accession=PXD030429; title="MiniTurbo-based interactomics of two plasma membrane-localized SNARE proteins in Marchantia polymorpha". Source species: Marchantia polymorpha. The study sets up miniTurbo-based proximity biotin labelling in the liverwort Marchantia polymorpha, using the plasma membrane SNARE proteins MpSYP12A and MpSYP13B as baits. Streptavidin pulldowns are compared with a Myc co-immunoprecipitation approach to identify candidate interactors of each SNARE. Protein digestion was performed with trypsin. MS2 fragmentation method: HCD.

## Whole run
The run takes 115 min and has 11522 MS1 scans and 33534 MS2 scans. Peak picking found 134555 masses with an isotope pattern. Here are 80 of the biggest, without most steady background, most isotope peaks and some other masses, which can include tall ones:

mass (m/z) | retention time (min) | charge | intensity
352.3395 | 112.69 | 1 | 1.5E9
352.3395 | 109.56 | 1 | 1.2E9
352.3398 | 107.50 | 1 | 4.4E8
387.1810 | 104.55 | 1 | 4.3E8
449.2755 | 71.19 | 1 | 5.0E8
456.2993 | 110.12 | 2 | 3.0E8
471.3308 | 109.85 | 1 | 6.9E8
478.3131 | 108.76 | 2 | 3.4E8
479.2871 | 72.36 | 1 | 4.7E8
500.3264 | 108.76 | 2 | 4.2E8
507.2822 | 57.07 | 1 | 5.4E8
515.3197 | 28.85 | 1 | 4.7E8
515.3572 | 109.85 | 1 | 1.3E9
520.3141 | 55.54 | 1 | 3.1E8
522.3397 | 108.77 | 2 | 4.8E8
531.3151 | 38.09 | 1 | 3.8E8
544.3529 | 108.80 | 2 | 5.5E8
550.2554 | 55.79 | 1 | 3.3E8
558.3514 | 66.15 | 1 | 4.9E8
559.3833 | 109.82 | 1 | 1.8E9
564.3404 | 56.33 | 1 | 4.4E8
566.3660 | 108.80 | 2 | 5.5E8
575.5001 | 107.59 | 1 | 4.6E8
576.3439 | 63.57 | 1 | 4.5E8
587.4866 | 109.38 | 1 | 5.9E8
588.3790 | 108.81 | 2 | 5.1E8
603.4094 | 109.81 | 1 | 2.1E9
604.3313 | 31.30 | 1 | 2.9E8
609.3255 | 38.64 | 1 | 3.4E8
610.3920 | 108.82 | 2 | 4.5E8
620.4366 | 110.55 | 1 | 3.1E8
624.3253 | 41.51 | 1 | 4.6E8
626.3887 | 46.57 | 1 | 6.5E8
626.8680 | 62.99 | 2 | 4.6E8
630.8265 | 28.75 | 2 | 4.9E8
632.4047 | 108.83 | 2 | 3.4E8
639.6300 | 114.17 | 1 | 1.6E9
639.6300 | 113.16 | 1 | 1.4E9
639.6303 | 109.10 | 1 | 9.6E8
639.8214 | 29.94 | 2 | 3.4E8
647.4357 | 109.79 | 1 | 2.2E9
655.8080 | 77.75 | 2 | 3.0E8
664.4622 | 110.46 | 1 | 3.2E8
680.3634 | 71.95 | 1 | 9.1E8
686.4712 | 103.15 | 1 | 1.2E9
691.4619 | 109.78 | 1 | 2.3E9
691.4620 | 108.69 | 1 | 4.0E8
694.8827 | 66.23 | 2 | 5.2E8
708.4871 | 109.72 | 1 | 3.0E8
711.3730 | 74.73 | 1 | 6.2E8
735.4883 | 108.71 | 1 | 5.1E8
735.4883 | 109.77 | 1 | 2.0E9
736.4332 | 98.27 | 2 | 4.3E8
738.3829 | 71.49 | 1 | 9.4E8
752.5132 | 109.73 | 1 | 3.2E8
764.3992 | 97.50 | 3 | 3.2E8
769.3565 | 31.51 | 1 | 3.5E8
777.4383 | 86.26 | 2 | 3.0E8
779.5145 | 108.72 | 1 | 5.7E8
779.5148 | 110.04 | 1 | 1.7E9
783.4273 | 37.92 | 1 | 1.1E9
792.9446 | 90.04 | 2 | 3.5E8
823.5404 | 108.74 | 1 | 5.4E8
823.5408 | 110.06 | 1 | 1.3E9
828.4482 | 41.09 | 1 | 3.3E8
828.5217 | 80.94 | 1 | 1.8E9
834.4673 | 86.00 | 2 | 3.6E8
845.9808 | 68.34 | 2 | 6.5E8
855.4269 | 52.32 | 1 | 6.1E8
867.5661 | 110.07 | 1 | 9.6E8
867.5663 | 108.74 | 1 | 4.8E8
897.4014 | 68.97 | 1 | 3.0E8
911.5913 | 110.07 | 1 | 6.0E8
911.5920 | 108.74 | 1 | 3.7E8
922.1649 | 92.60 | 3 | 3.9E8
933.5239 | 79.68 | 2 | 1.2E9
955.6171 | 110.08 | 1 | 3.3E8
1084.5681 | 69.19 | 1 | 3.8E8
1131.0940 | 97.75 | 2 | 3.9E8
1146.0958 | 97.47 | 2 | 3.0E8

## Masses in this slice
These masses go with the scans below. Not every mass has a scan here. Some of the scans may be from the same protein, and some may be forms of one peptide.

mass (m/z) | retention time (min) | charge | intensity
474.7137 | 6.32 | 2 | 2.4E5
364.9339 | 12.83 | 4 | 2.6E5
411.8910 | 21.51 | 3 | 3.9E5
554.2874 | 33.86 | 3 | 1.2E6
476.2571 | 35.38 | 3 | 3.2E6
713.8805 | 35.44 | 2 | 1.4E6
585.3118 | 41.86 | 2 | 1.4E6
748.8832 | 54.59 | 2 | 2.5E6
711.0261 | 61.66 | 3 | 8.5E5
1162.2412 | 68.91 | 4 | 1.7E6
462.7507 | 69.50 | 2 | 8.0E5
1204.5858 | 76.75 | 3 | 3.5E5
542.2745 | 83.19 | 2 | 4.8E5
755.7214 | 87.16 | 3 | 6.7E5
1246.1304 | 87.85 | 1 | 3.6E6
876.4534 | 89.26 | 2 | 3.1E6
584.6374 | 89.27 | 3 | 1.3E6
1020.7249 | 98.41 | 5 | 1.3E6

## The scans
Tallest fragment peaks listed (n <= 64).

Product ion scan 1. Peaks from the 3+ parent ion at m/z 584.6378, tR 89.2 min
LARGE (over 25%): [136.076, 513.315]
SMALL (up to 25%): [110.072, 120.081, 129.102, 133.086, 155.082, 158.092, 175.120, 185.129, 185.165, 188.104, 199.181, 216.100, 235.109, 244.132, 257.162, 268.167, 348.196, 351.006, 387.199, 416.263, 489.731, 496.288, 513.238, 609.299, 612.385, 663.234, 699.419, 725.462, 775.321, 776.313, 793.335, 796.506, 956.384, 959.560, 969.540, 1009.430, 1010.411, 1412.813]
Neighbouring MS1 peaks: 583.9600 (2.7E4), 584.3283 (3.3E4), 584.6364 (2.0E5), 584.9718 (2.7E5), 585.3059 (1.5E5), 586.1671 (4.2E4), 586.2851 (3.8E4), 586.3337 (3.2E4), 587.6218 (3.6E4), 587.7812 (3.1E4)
Ion assignments: Y immonium at 136.076, internal-PG at 155.082, y1-NH3 at 158.092, y1 at 175.120, internal-AL at 185.129, a2 at 188.104, b2 at 216.100, internal-YA at 235.109, y5²⁺ at 257.162, internal-PGL at 268.167, y4 at 416.263, y5-NH3 at 496.288, y5 at 513.315, y6 at 612.385, b6-NH3 at 663.234, y7 at 725.462, b7-H2O at 775.321, b7-NH3 at 776.313, b7 at 793.335, y8 at 796.506, y9 at 959.560, b9-H2O at 1009.430, b9-NH3 at 1010.411
Leading candidate: NTDGYEIYALVPGLAR (0.99)

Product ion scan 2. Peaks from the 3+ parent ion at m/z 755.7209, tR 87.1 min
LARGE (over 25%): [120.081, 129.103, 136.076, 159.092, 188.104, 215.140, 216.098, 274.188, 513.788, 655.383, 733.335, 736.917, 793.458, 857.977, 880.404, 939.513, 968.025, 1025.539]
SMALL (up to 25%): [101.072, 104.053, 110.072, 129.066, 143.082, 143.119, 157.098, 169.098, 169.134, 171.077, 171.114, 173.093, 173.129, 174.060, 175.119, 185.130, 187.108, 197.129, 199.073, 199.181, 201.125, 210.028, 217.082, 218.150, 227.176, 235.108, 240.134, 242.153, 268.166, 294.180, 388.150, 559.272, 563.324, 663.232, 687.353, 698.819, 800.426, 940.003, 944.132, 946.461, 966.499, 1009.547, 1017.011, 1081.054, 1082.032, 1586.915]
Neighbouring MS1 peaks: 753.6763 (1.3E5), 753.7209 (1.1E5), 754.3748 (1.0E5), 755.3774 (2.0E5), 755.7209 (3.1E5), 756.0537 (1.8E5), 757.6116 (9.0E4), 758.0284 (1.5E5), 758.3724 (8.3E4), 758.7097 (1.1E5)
Relative to scan 1, this peptide measures about 513.25 Da heavier. Recurring here: scan 1's b2 and y1. Shifted by that mass, divided by the ion's charge: scan 1's y5²⁺ to 513.788 (y9²⁺ here).
Ion assignments: Y immonium at 136.076, internal-GL-CO at 143.119, internal-VP-CO at 169.134, internal-GL at 171.114, y1 at 175.119, internal-AL at 185.130, a2 at 188.104, internal-VP at 197.129, b2-NH3 at 199.073, b2 at 216.098, internal-TD at 217.082, internal-YA at 235.108, internal-GLA at 242.153, internal-PGL at 268.166, y2 at 274.188, b4 at 388.150, y9²⁺ at 513.788, y10²⁺ at 563.324, y12²⁺ at 655.383, b6-NH3 at 663.232, y13²⁺ at 736.917, y14²⁺ at 793.458, y15²⁺ at 857.977, y16²⁺ at 939.513, y17²⁺ at 968.025, y9-NH3 at 1009.547, y18²⁺ at 1025.539
Leading candidate: NTDGYEIYALVPGLAREEVR (0.99)

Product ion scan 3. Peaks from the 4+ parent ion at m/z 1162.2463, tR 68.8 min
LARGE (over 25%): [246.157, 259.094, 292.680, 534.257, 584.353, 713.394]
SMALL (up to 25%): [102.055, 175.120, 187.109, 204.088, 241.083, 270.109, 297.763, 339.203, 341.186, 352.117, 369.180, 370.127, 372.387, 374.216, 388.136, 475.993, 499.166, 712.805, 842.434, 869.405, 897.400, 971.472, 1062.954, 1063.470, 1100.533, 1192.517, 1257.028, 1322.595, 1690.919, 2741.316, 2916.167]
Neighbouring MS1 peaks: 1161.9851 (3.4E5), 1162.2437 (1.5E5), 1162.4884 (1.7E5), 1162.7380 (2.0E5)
Ion assignments: E immonium at 102.055, y1 at 175.120, internal-EE-H2O at 241.083, y2 at 246.157, internal-EE at 259.094, y5²⁺ at 292.680, internal-PLQ at 339.203, internal-EEE-H2O at 370.127, y3 at 374.216, internal-EEE at 388.136, y5 at 584.353, y6 at 713.394, y7 at 842.434, b14²⁺ at 869.405, y8 at 971.472, y9 at 1100.533
Leading candidate: VLKEEDKHEEELEEEEEEEEEEEEEEEEEEEEPLQAR picked at isotope +2 (0.90)

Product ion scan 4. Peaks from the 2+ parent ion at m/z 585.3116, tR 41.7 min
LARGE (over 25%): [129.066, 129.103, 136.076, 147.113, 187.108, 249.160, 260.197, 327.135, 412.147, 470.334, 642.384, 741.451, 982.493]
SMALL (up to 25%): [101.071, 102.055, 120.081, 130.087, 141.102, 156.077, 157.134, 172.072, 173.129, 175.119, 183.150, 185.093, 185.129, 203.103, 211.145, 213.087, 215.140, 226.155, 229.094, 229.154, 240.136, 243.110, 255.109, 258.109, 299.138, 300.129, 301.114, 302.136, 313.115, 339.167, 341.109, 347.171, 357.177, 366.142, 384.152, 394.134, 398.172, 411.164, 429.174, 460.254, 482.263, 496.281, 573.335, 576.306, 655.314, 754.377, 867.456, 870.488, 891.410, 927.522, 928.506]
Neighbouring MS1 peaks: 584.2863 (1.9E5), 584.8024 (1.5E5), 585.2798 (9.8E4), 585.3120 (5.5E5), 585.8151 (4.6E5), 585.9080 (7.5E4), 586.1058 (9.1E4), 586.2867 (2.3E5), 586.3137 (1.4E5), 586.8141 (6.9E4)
Ion assignments: a2 at 101.071, E immonium at 102.055, b2 at 129.066, y1-H2O at 129.103, y1-NH3 at 130.087, y1 at 147.113, internal-GNG at 229.094, b3 at 243.110, y2 at 260.197, b4 at 300.129, internal-NGE at 301.114, b5-H2O at 411.164, b5-NH3 at 412.147, b5 at 429.174, y4 at 470.334, prec-H2O²⁺ at 576.306, y6 at 642.384, y7 at 741.451, y8 at 870.488, y9 at 927.522
Leading candidate: AGNGEVGDPIIK (0.99)

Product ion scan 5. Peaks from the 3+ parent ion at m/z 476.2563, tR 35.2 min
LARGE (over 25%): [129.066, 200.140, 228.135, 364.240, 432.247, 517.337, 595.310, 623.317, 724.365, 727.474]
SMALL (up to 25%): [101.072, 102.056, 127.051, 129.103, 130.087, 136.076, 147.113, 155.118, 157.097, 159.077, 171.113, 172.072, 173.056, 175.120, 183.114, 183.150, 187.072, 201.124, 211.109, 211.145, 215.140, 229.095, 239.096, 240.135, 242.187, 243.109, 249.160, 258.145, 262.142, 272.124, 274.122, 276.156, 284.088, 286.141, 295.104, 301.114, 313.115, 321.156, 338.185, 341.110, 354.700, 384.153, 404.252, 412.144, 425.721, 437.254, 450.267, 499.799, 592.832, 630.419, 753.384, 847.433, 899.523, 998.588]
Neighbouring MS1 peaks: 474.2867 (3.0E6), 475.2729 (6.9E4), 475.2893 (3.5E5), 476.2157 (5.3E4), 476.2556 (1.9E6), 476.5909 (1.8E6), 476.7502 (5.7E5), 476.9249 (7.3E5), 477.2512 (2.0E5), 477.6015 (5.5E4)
Compared with scan 4, the neutral mass is about 257.14 Da heavier. Recurring here: scan 4's b2, b3 and y1. Shifted by that mass: scan 4's y2 to 517.337 (y4 here), y4 to 727.474 (y6 here), y6 to 899.523 (y8 here), y7 to 998.588 (y9 here).
Ion assignments: a2 at 101.072, E immonium at 102.056, b2 at 129.066, y1-H2O at 129.103, y1-NH3 at 130.087, y1 at 147.113, internal-GNG at 229.095, b3 at 243.109, y2-H2O at 258.145, internal-VGD at 272.124, y2 at 276.156, internal-GEV at 286.141, internal-NGE at 301.114, y6²⁺ at 364.240, y3 at 404.252, b5-NH3 at 412.144, y8²⁺ at 450.267, y9²⁺ at 499.799, y4 at 517.337, y11²⁺ at 592.832, y5 at 630.419, y6 at 727.474, y8 at 899.523, y9 at 998.588
Leading candidate: AGNGEVGDPIIKEK (0.99)

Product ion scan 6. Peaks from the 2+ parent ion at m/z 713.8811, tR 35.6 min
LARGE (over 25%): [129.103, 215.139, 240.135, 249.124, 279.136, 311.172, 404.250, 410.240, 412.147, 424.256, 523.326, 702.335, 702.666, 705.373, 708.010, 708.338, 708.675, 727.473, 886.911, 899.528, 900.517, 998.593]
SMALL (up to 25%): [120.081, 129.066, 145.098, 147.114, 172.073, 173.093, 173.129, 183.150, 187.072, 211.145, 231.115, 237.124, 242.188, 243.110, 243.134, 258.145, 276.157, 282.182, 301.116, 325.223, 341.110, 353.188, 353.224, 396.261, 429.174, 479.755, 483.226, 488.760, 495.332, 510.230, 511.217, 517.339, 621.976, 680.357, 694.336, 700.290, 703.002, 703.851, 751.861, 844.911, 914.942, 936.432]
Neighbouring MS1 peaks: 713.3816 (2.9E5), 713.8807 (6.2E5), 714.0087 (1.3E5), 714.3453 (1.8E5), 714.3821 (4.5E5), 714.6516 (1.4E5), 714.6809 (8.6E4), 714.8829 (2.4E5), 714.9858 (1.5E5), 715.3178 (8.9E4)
Same neutral mass as scan 5, at another charge and at about the same time. Recurring here: that scan's b3, y1, y2, y3, y4, y6, y8 and y9.
Ion assignments: b2 at 129.066, y1-H2O at 129.103, y1 at 147.114, b3 at 243.110, y2-H2O at 258.145, y2 at 276.157, internal-NGE at 301.116, y3 at 404.250, b5-NH3 at 412.147, b5 at 429.174, b6-H2O at 510.230, b6-NH3 at 511.217, y4 at 517.339, b8 at 700.290, prec-NH3²⁺ at 705.373, y6 at 727.473, y8 at 899.528, y9 at 998.593
Leading candidate: AGNGEVGDPIIKEK (0.99)

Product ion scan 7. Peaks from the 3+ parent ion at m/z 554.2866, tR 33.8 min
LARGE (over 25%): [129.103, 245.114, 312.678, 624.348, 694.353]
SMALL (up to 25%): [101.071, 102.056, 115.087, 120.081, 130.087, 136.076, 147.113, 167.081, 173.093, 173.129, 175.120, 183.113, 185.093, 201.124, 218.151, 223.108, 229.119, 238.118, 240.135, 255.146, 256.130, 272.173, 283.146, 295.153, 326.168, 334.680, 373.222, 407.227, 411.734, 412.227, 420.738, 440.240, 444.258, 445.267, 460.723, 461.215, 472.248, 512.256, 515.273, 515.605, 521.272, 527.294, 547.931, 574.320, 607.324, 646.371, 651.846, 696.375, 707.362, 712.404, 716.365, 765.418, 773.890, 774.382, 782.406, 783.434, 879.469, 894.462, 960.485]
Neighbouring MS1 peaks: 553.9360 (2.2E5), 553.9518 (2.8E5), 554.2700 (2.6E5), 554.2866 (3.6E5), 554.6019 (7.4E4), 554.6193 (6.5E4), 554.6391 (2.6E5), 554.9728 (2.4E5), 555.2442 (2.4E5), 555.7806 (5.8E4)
Ion assignments: Q immonium at 101.071, E immonium at 102.056, y1-H2O at 129.103, y1-NH3 at 130.087, y1 at 147.113, a2 at 201.124, y2 at 218.151, b2 at 229.119, y7-H2O²⁺ at 407.227, y8-NH3²⁺ at 472.248, y9-H2O²⁺ at 521.272, y5 at 574.320, y11²⁺ at 651.846, y12-H2O²⁺ at 707.362, y12²⁺ at 716.365, y13²⁺ at 773.890, y8 at 960.485
Leading candidate: IDEKDVEEKEVQAK picked at isotope +1 (0.90)

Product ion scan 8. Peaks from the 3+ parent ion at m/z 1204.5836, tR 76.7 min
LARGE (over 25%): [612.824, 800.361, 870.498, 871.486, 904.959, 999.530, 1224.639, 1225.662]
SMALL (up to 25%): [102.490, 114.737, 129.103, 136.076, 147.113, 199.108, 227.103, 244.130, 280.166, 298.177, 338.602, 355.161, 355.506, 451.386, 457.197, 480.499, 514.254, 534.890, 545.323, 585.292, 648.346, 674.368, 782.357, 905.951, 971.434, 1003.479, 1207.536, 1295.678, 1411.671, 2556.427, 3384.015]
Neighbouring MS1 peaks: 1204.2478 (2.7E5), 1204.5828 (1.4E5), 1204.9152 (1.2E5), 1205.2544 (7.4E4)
Ion assignments: y1-H2O at 129.103, y1 at 147.113, internal-PT at 199.108, internal-EP at 227.103, internal-PTV-H2O at 280.166, internal-PTV at 298.177, internal-PQE at 355.161, b4 at 457.197, y5 at 545.323, y11²⁺ at 612.824, y12²⁺ at 648.346, y6 at 674.368, b7-H2O at 782.357, b7 at 800.361, y8 at 870.498, y17²⁺ at 904.959, b9 at 971.434, y9 at 999.530, y11 at 1224.639, y12 at 1295.678
Leading candidate: TEPETEIGNGASATIDSQPTVTDAPQEPVEAEVVK picked at isotope +2 (0.85)

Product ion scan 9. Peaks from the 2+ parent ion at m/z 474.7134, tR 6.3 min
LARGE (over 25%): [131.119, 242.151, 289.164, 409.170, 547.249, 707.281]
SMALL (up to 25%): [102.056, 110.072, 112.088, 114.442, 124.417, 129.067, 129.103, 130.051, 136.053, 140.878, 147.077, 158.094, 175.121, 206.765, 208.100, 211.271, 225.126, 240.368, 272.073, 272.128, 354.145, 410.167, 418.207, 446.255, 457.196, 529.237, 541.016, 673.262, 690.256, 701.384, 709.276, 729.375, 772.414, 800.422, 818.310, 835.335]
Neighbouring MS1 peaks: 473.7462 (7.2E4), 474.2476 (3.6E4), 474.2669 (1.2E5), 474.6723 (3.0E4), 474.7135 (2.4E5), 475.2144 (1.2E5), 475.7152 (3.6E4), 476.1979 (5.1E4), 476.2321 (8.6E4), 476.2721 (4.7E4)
Ion assignments: E immonium at 102.056, R-NH3 immonium at 112.088, y1-NH3 at 158.094, y1 at 175.121, b2-NH3 at 225.126, b2 at 242.151, y3 at 289.164, y6²⁺ at 354.145, y7-H2O²⁺ at 409.170, y4 at 418.207, y5-H2O at 529.237, y5 at 547.249, y6-NH3 at 690.256, y6 at 707.281, y7-NH3 at 818.310, y7 at 835.335
Leading candidate: IQC(cam)EEGGR (0.98)

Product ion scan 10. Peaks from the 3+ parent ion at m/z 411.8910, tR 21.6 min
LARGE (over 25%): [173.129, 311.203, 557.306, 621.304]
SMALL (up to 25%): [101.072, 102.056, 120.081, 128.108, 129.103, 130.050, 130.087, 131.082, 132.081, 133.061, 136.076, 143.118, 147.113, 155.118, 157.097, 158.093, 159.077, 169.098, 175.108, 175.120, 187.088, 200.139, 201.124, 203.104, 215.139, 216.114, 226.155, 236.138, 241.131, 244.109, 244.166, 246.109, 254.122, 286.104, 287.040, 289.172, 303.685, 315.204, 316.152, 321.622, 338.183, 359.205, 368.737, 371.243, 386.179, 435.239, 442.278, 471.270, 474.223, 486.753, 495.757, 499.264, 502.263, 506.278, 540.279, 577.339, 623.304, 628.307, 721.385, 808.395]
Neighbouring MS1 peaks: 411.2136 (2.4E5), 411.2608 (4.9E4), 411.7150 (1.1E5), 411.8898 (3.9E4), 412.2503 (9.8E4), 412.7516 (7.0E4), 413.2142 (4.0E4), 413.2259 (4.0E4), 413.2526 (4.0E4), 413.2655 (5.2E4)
Ion assignments: E immonium at 102.056, y1-H2O at 129.103, y1-NH3 at 130.087, Y immonium at 136.076, y1 at 147.113, y2-H2O at 226.155, b4-H2O²⁺ at 241.131, y2 at 244.166, y5²⁺ at 303.685, y3 at 315.204, y6-H2O²⁺ at 359.205, b3 at 386.179, a4 at 471.270, b8-H2O²⁺ at 486.753, b8²⁺ at 495.757, b4 at 499.264, b5 at 628.307
Leading candidate: DRNLEYKAPK (0.90)

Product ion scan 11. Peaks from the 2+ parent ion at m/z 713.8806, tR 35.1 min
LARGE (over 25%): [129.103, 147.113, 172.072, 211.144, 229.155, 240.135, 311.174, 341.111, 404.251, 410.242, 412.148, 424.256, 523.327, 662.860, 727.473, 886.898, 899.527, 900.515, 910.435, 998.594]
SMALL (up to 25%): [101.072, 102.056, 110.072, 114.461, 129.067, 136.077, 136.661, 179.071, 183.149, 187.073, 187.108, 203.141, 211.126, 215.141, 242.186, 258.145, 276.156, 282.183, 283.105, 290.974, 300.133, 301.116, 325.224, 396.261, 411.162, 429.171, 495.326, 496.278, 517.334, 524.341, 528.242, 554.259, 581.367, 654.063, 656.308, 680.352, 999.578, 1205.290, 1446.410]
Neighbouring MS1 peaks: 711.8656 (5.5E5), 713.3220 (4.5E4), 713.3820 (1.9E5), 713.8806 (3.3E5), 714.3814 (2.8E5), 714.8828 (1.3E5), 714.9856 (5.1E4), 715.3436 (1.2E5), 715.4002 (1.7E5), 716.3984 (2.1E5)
The same neutral mass as scan 5, in a different charge state and at about the same time. Shared peaks include scan 5's b2, y1, y2, y3, y4, y6, y8 and y9.
Ion assignments: a2 at 101.072, E immonium at 102.056, b2 at 129.067, y1-H2O at 129.103, y1 at 147.113, y2-H2O at 258.145, y2 at 276.156, b4-NH3 at 283.105, b4 at 300.133, internal-NGE at 301.116, y3 at 404.251, b5-H2O at 411.162, b5-NH3 at 412.148, b5 at 429.171, y4 at 517.334, b6 at 528.242, internal-PIIKE at 581.367, y6 at 727.473, y8 at 899.527, b10 at 910.435, y9 at 998.594
Leading candidate: AGNGEVGDPIIKEK (0.99)

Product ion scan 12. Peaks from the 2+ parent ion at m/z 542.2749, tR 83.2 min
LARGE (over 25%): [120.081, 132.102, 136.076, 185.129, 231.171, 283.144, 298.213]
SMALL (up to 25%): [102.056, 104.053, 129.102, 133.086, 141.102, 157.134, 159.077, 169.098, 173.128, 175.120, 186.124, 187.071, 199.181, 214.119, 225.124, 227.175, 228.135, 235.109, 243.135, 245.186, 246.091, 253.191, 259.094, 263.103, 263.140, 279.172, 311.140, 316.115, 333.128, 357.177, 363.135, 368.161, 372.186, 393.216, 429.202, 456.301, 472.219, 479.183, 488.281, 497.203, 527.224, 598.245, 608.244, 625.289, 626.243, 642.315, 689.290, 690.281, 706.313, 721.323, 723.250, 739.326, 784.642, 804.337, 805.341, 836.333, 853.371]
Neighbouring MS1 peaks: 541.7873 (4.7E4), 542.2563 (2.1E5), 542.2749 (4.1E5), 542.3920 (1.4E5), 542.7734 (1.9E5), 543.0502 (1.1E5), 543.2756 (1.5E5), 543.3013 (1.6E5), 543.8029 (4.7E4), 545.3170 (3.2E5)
Ion assignments: E immonium at 102.056, F immonium at 120.081, y1 at 132.102, Y immonium at 136.076, internal-GE-CO at 159.077, internal-NV-CO at 186.124, internal-GE at 187.071, internal-NV at 214.119, internal-EL-H2O at 225.124, internal-LN at 228.135, y2 at 231.171, internal-EL at 243.135, internal-EE at 259.094, a2 at 283.144, b2 at 311.140, internal-GEE at 316.115, internal-ELN at 357.177, b3 at 368.161, b4 at 497.203, b5-H2O at 608.244, b5 at 626.243, b6-H2O at 721.323, b6 at 739.326, b7 at 853.371
Leading candidate: FYGEELNVL (0.90)

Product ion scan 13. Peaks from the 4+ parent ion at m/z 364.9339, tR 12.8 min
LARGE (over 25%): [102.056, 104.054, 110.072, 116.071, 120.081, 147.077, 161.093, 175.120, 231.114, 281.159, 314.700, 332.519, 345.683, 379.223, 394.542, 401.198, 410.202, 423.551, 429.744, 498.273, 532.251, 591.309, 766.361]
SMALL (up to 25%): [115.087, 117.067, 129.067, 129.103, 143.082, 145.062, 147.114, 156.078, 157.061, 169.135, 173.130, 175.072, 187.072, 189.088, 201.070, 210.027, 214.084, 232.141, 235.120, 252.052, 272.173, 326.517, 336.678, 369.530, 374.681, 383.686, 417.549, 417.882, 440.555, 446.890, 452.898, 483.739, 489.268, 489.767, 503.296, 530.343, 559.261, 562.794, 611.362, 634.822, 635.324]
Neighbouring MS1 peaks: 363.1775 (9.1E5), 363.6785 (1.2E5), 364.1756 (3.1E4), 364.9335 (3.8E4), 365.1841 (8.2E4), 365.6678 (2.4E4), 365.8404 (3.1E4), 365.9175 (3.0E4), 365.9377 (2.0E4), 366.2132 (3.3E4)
Ion assignments: E immonium at 102.056, H immonium at 110.072, internal-SG-CO at 117.067, internal-SG at 145.062, internal-SS-CO at 147.077, internal-SS-H2O at 157.061, a2 at 161.093, internal-SS at 175.072, y1 at 175.120, internal-GE at 187.072, b2 at 189.088, y2 at 272.173, y5²⁺ at 314.700, y8³⁺ at 332.519, y6²⁺ at 379.223, y10³⁺ at 394.542, y11³⁺ at 423.551, y7²⁺ at 429.744, y8-H2O²⁺ at 489.268, y8-NH3²⁺ at 489.767, y8²⁺ at 498.273, y9²⁺ at 562.794, y10²⁺ at 591.309, y5-NH3 at 611.362, y11²⁺ at 634.822, y11²⁺ isotope at 635.324
Leading candidate: TSSGEHTESLRPR (0.99)

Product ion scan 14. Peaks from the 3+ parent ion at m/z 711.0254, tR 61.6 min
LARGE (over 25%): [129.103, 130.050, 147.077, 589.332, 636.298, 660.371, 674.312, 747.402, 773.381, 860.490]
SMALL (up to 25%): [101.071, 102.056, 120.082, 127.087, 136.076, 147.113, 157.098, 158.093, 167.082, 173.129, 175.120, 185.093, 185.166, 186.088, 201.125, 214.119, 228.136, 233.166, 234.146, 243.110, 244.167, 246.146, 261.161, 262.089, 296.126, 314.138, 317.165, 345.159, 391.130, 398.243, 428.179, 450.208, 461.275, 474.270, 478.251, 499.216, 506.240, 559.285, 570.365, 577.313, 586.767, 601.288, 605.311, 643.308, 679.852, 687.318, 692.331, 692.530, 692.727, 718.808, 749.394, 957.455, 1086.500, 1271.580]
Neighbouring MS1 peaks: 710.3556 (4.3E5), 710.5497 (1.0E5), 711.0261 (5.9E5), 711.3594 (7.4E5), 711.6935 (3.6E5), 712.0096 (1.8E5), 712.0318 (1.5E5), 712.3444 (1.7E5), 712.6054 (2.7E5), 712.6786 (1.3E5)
Ion assignments: E immonium at 102.056, y1-H2O at 129.103, y1 at 147.113, internal-PS-CO at 157.098, internal-NA-CO at 158.093, internal-PS-H2O at 167.082, internal-SL-CO at 173.129, internal-PS at 185.093, internal-NA at 186.088, internal-SL at 201.125, b4-NH3²⁺ at 214.119, internal-NI at 228.136, y2 at 234.146, internal-GAN at 243.110, internal-PSE-H2O at 296.126, internal-PSE at 314.138, internal-PSEN at 428.179, y4 at 461.275, internal-PSENA at 499.216, b5 at 559.285, y6 at 589.332, b12²⁺ at 636.298, y7 at 660.371, b6 at 674.312, y14²⁺ at 679.852, y8 at 747.402, b7 at 773.381, y9 at 860.490, b10 at 1086.500, b12 at 1271.580
Leading candidate: SRSLDDVPSENALSAGANISK (0.99)

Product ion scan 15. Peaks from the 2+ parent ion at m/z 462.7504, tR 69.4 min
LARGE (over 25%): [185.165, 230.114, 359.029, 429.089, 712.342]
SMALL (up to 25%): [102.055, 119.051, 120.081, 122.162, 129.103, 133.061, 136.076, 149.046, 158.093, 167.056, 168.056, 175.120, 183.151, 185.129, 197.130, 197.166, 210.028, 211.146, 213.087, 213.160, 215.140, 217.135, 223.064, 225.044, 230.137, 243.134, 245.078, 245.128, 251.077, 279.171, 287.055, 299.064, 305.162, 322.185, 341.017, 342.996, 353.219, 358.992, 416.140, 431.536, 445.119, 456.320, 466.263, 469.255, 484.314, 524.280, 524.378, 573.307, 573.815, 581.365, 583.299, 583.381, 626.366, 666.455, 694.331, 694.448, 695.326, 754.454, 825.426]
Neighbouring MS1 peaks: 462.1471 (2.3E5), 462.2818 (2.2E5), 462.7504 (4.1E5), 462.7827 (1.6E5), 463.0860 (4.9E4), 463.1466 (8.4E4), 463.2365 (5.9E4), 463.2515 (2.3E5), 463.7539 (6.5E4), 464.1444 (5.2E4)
Ion assignments: E immonium at 102.055, F immonium at 120.081, y1-NH3 at 158.093, y1 at 175.120, a2 at 185.165, b2 at 213.160, y2-NH3 at 305.162, y2 at 322.185, y3 at 469.255, y4 at 583.299, y5-H2O at 694.331, y5 at 712.342, y6 at 825.426
Leading candidate: VLENFFR (0.99)

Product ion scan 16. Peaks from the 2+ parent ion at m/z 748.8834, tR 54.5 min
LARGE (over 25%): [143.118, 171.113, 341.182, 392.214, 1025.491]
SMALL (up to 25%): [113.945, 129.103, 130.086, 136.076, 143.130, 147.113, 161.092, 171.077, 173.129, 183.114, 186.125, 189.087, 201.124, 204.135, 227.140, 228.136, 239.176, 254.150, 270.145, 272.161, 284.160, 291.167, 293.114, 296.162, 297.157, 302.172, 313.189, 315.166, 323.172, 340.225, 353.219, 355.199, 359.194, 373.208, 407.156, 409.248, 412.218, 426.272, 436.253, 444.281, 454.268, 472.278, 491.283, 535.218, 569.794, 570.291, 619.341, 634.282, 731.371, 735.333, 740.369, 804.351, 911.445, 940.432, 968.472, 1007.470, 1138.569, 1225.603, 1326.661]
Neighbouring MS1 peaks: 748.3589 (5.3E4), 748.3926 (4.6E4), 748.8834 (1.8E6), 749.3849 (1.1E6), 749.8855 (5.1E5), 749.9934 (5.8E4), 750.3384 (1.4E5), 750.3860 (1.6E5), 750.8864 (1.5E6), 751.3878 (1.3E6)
Ion assignments: y1-H2O at 129.103, y1-NH3 at 130.086, Y immonium at 136.076, a2 at 143.118, y1 at 147.113, internal-TS-CO at 161.092, internal-TS-H2O at 171.077, b2 at 171.113, internal-VT-CO at 173.129, internal-VT-H2O at 183.114, y2-H2O at 186.125, internal-TS at 189.087, internal-VT at 201.124, y2 at 204.135, internal-QV at 228.136, b3-H2O at 254.150, b3 at 272.161, internal-TSL-H2O at 284.160, y3 at 291.167, internal-YE at 293.114, internal-TSL at 302.172, internal-SLGG at 315.166, b4-H2O at 341.182, b4 at 359.194, y4 at 392.214, internal-GGYE at 407.156, a5 at 444.281, b5-H2O at 454.268, b5 at 472.278, y5 at 491.283, y11²⁺ at 569.794, y11²⁺ isotope at 570.291, y6 at 619.341, b8-H2O at 731.371, prec-NH3²⁺ at 740.369, y8 at 911.445, y9 at 968.472, y10 at 1025.491, y11 at 1138.569, y12 at 1225.603, y13 at 1326.661
Leading candidate: AVTSLGGYEQVTSGK (0.99)

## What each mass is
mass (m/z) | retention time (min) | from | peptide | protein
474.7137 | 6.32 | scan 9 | IQC(cam)EEGGR | ARID domain-containing protein (A0A2R6XIB9)
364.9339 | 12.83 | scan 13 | TSSGEHTESLRPR | ARID domain-containing protein (A0A2R6XIB9)
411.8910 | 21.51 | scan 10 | DRNLEYKAPK | ARID domain-containing protein (A0A2R6XIB9)
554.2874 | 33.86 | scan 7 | IDEKDVEEKEVQAK picked at isotope +1 | ARID domain-containing protein (A0A2R6XIB9)
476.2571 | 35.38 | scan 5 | AGNGEVGDPIIKEK | ARID domain-containing protein (A0A2R6XIB9)
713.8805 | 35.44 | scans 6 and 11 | AGNGEVGDPIIKEK | ARID domain-containing protein (A0A2R6XIB9)
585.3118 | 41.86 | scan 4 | AGNGEVGDPIIK | ARID domain-containing protein (A0A2R6XIB9)
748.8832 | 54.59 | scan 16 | AVTSLGGYEQVTSGK | ARID domain-containing protein (A0A2R6XIB9)
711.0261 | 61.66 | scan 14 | SRSLDDVPSENALSAGANISK | ARID domain-containing protein (A0A2R6XIB9)
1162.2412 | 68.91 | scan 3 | VLKEEDKHEEELEEEEEEEEEEEEEEEEEEEEPLQAR picked at isotope +2 | ARID domain-containing protein (A0A2R6XIB9)
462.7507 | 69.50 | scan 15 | VLENFFR | ARID domain-containing protein (A0A2R6XIB9)
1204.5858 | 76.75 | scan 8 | TEPETEIGNGASATIDSQPTVTDAPQEPVEAEVVK picked at isotope +2 | ARID domain-containing protein (A0A2R6XIB9)
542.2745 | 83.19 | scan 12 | FYGEELNVL | ARID domain-containing protein (A0A2R6XIB9)
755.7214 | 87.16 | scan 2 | NTDGYEIYALVPGLAREEVR | ARID domain-containing protein (A0A2R6XIB9)
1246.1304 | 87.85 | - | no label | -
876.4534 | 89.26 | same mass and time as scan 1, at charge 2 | NTDGYEIYALVPGLAR | ARID domain-containing protein (A0A2R6XIB9)
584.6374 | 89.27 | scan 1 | NTDGYEIYALVPGLAR | ARID domain-containing protein (A0A2R6XIB9)
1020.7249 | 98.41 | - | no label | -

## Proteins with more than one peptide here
- Scans 1, 2, 3, 4, 5, 6, 7, 8, 9, 10, 11, 12, 13, 14, 15 and 16: 14 peptides of ARID domain-containing protein (MARPO_0013s0062, A0A2R6XIB9). These scans cover residues 2-49, 86-99, 112-148, 208-233, 238-252, 356-369, 408-428 and 478-505 of its 560 residues.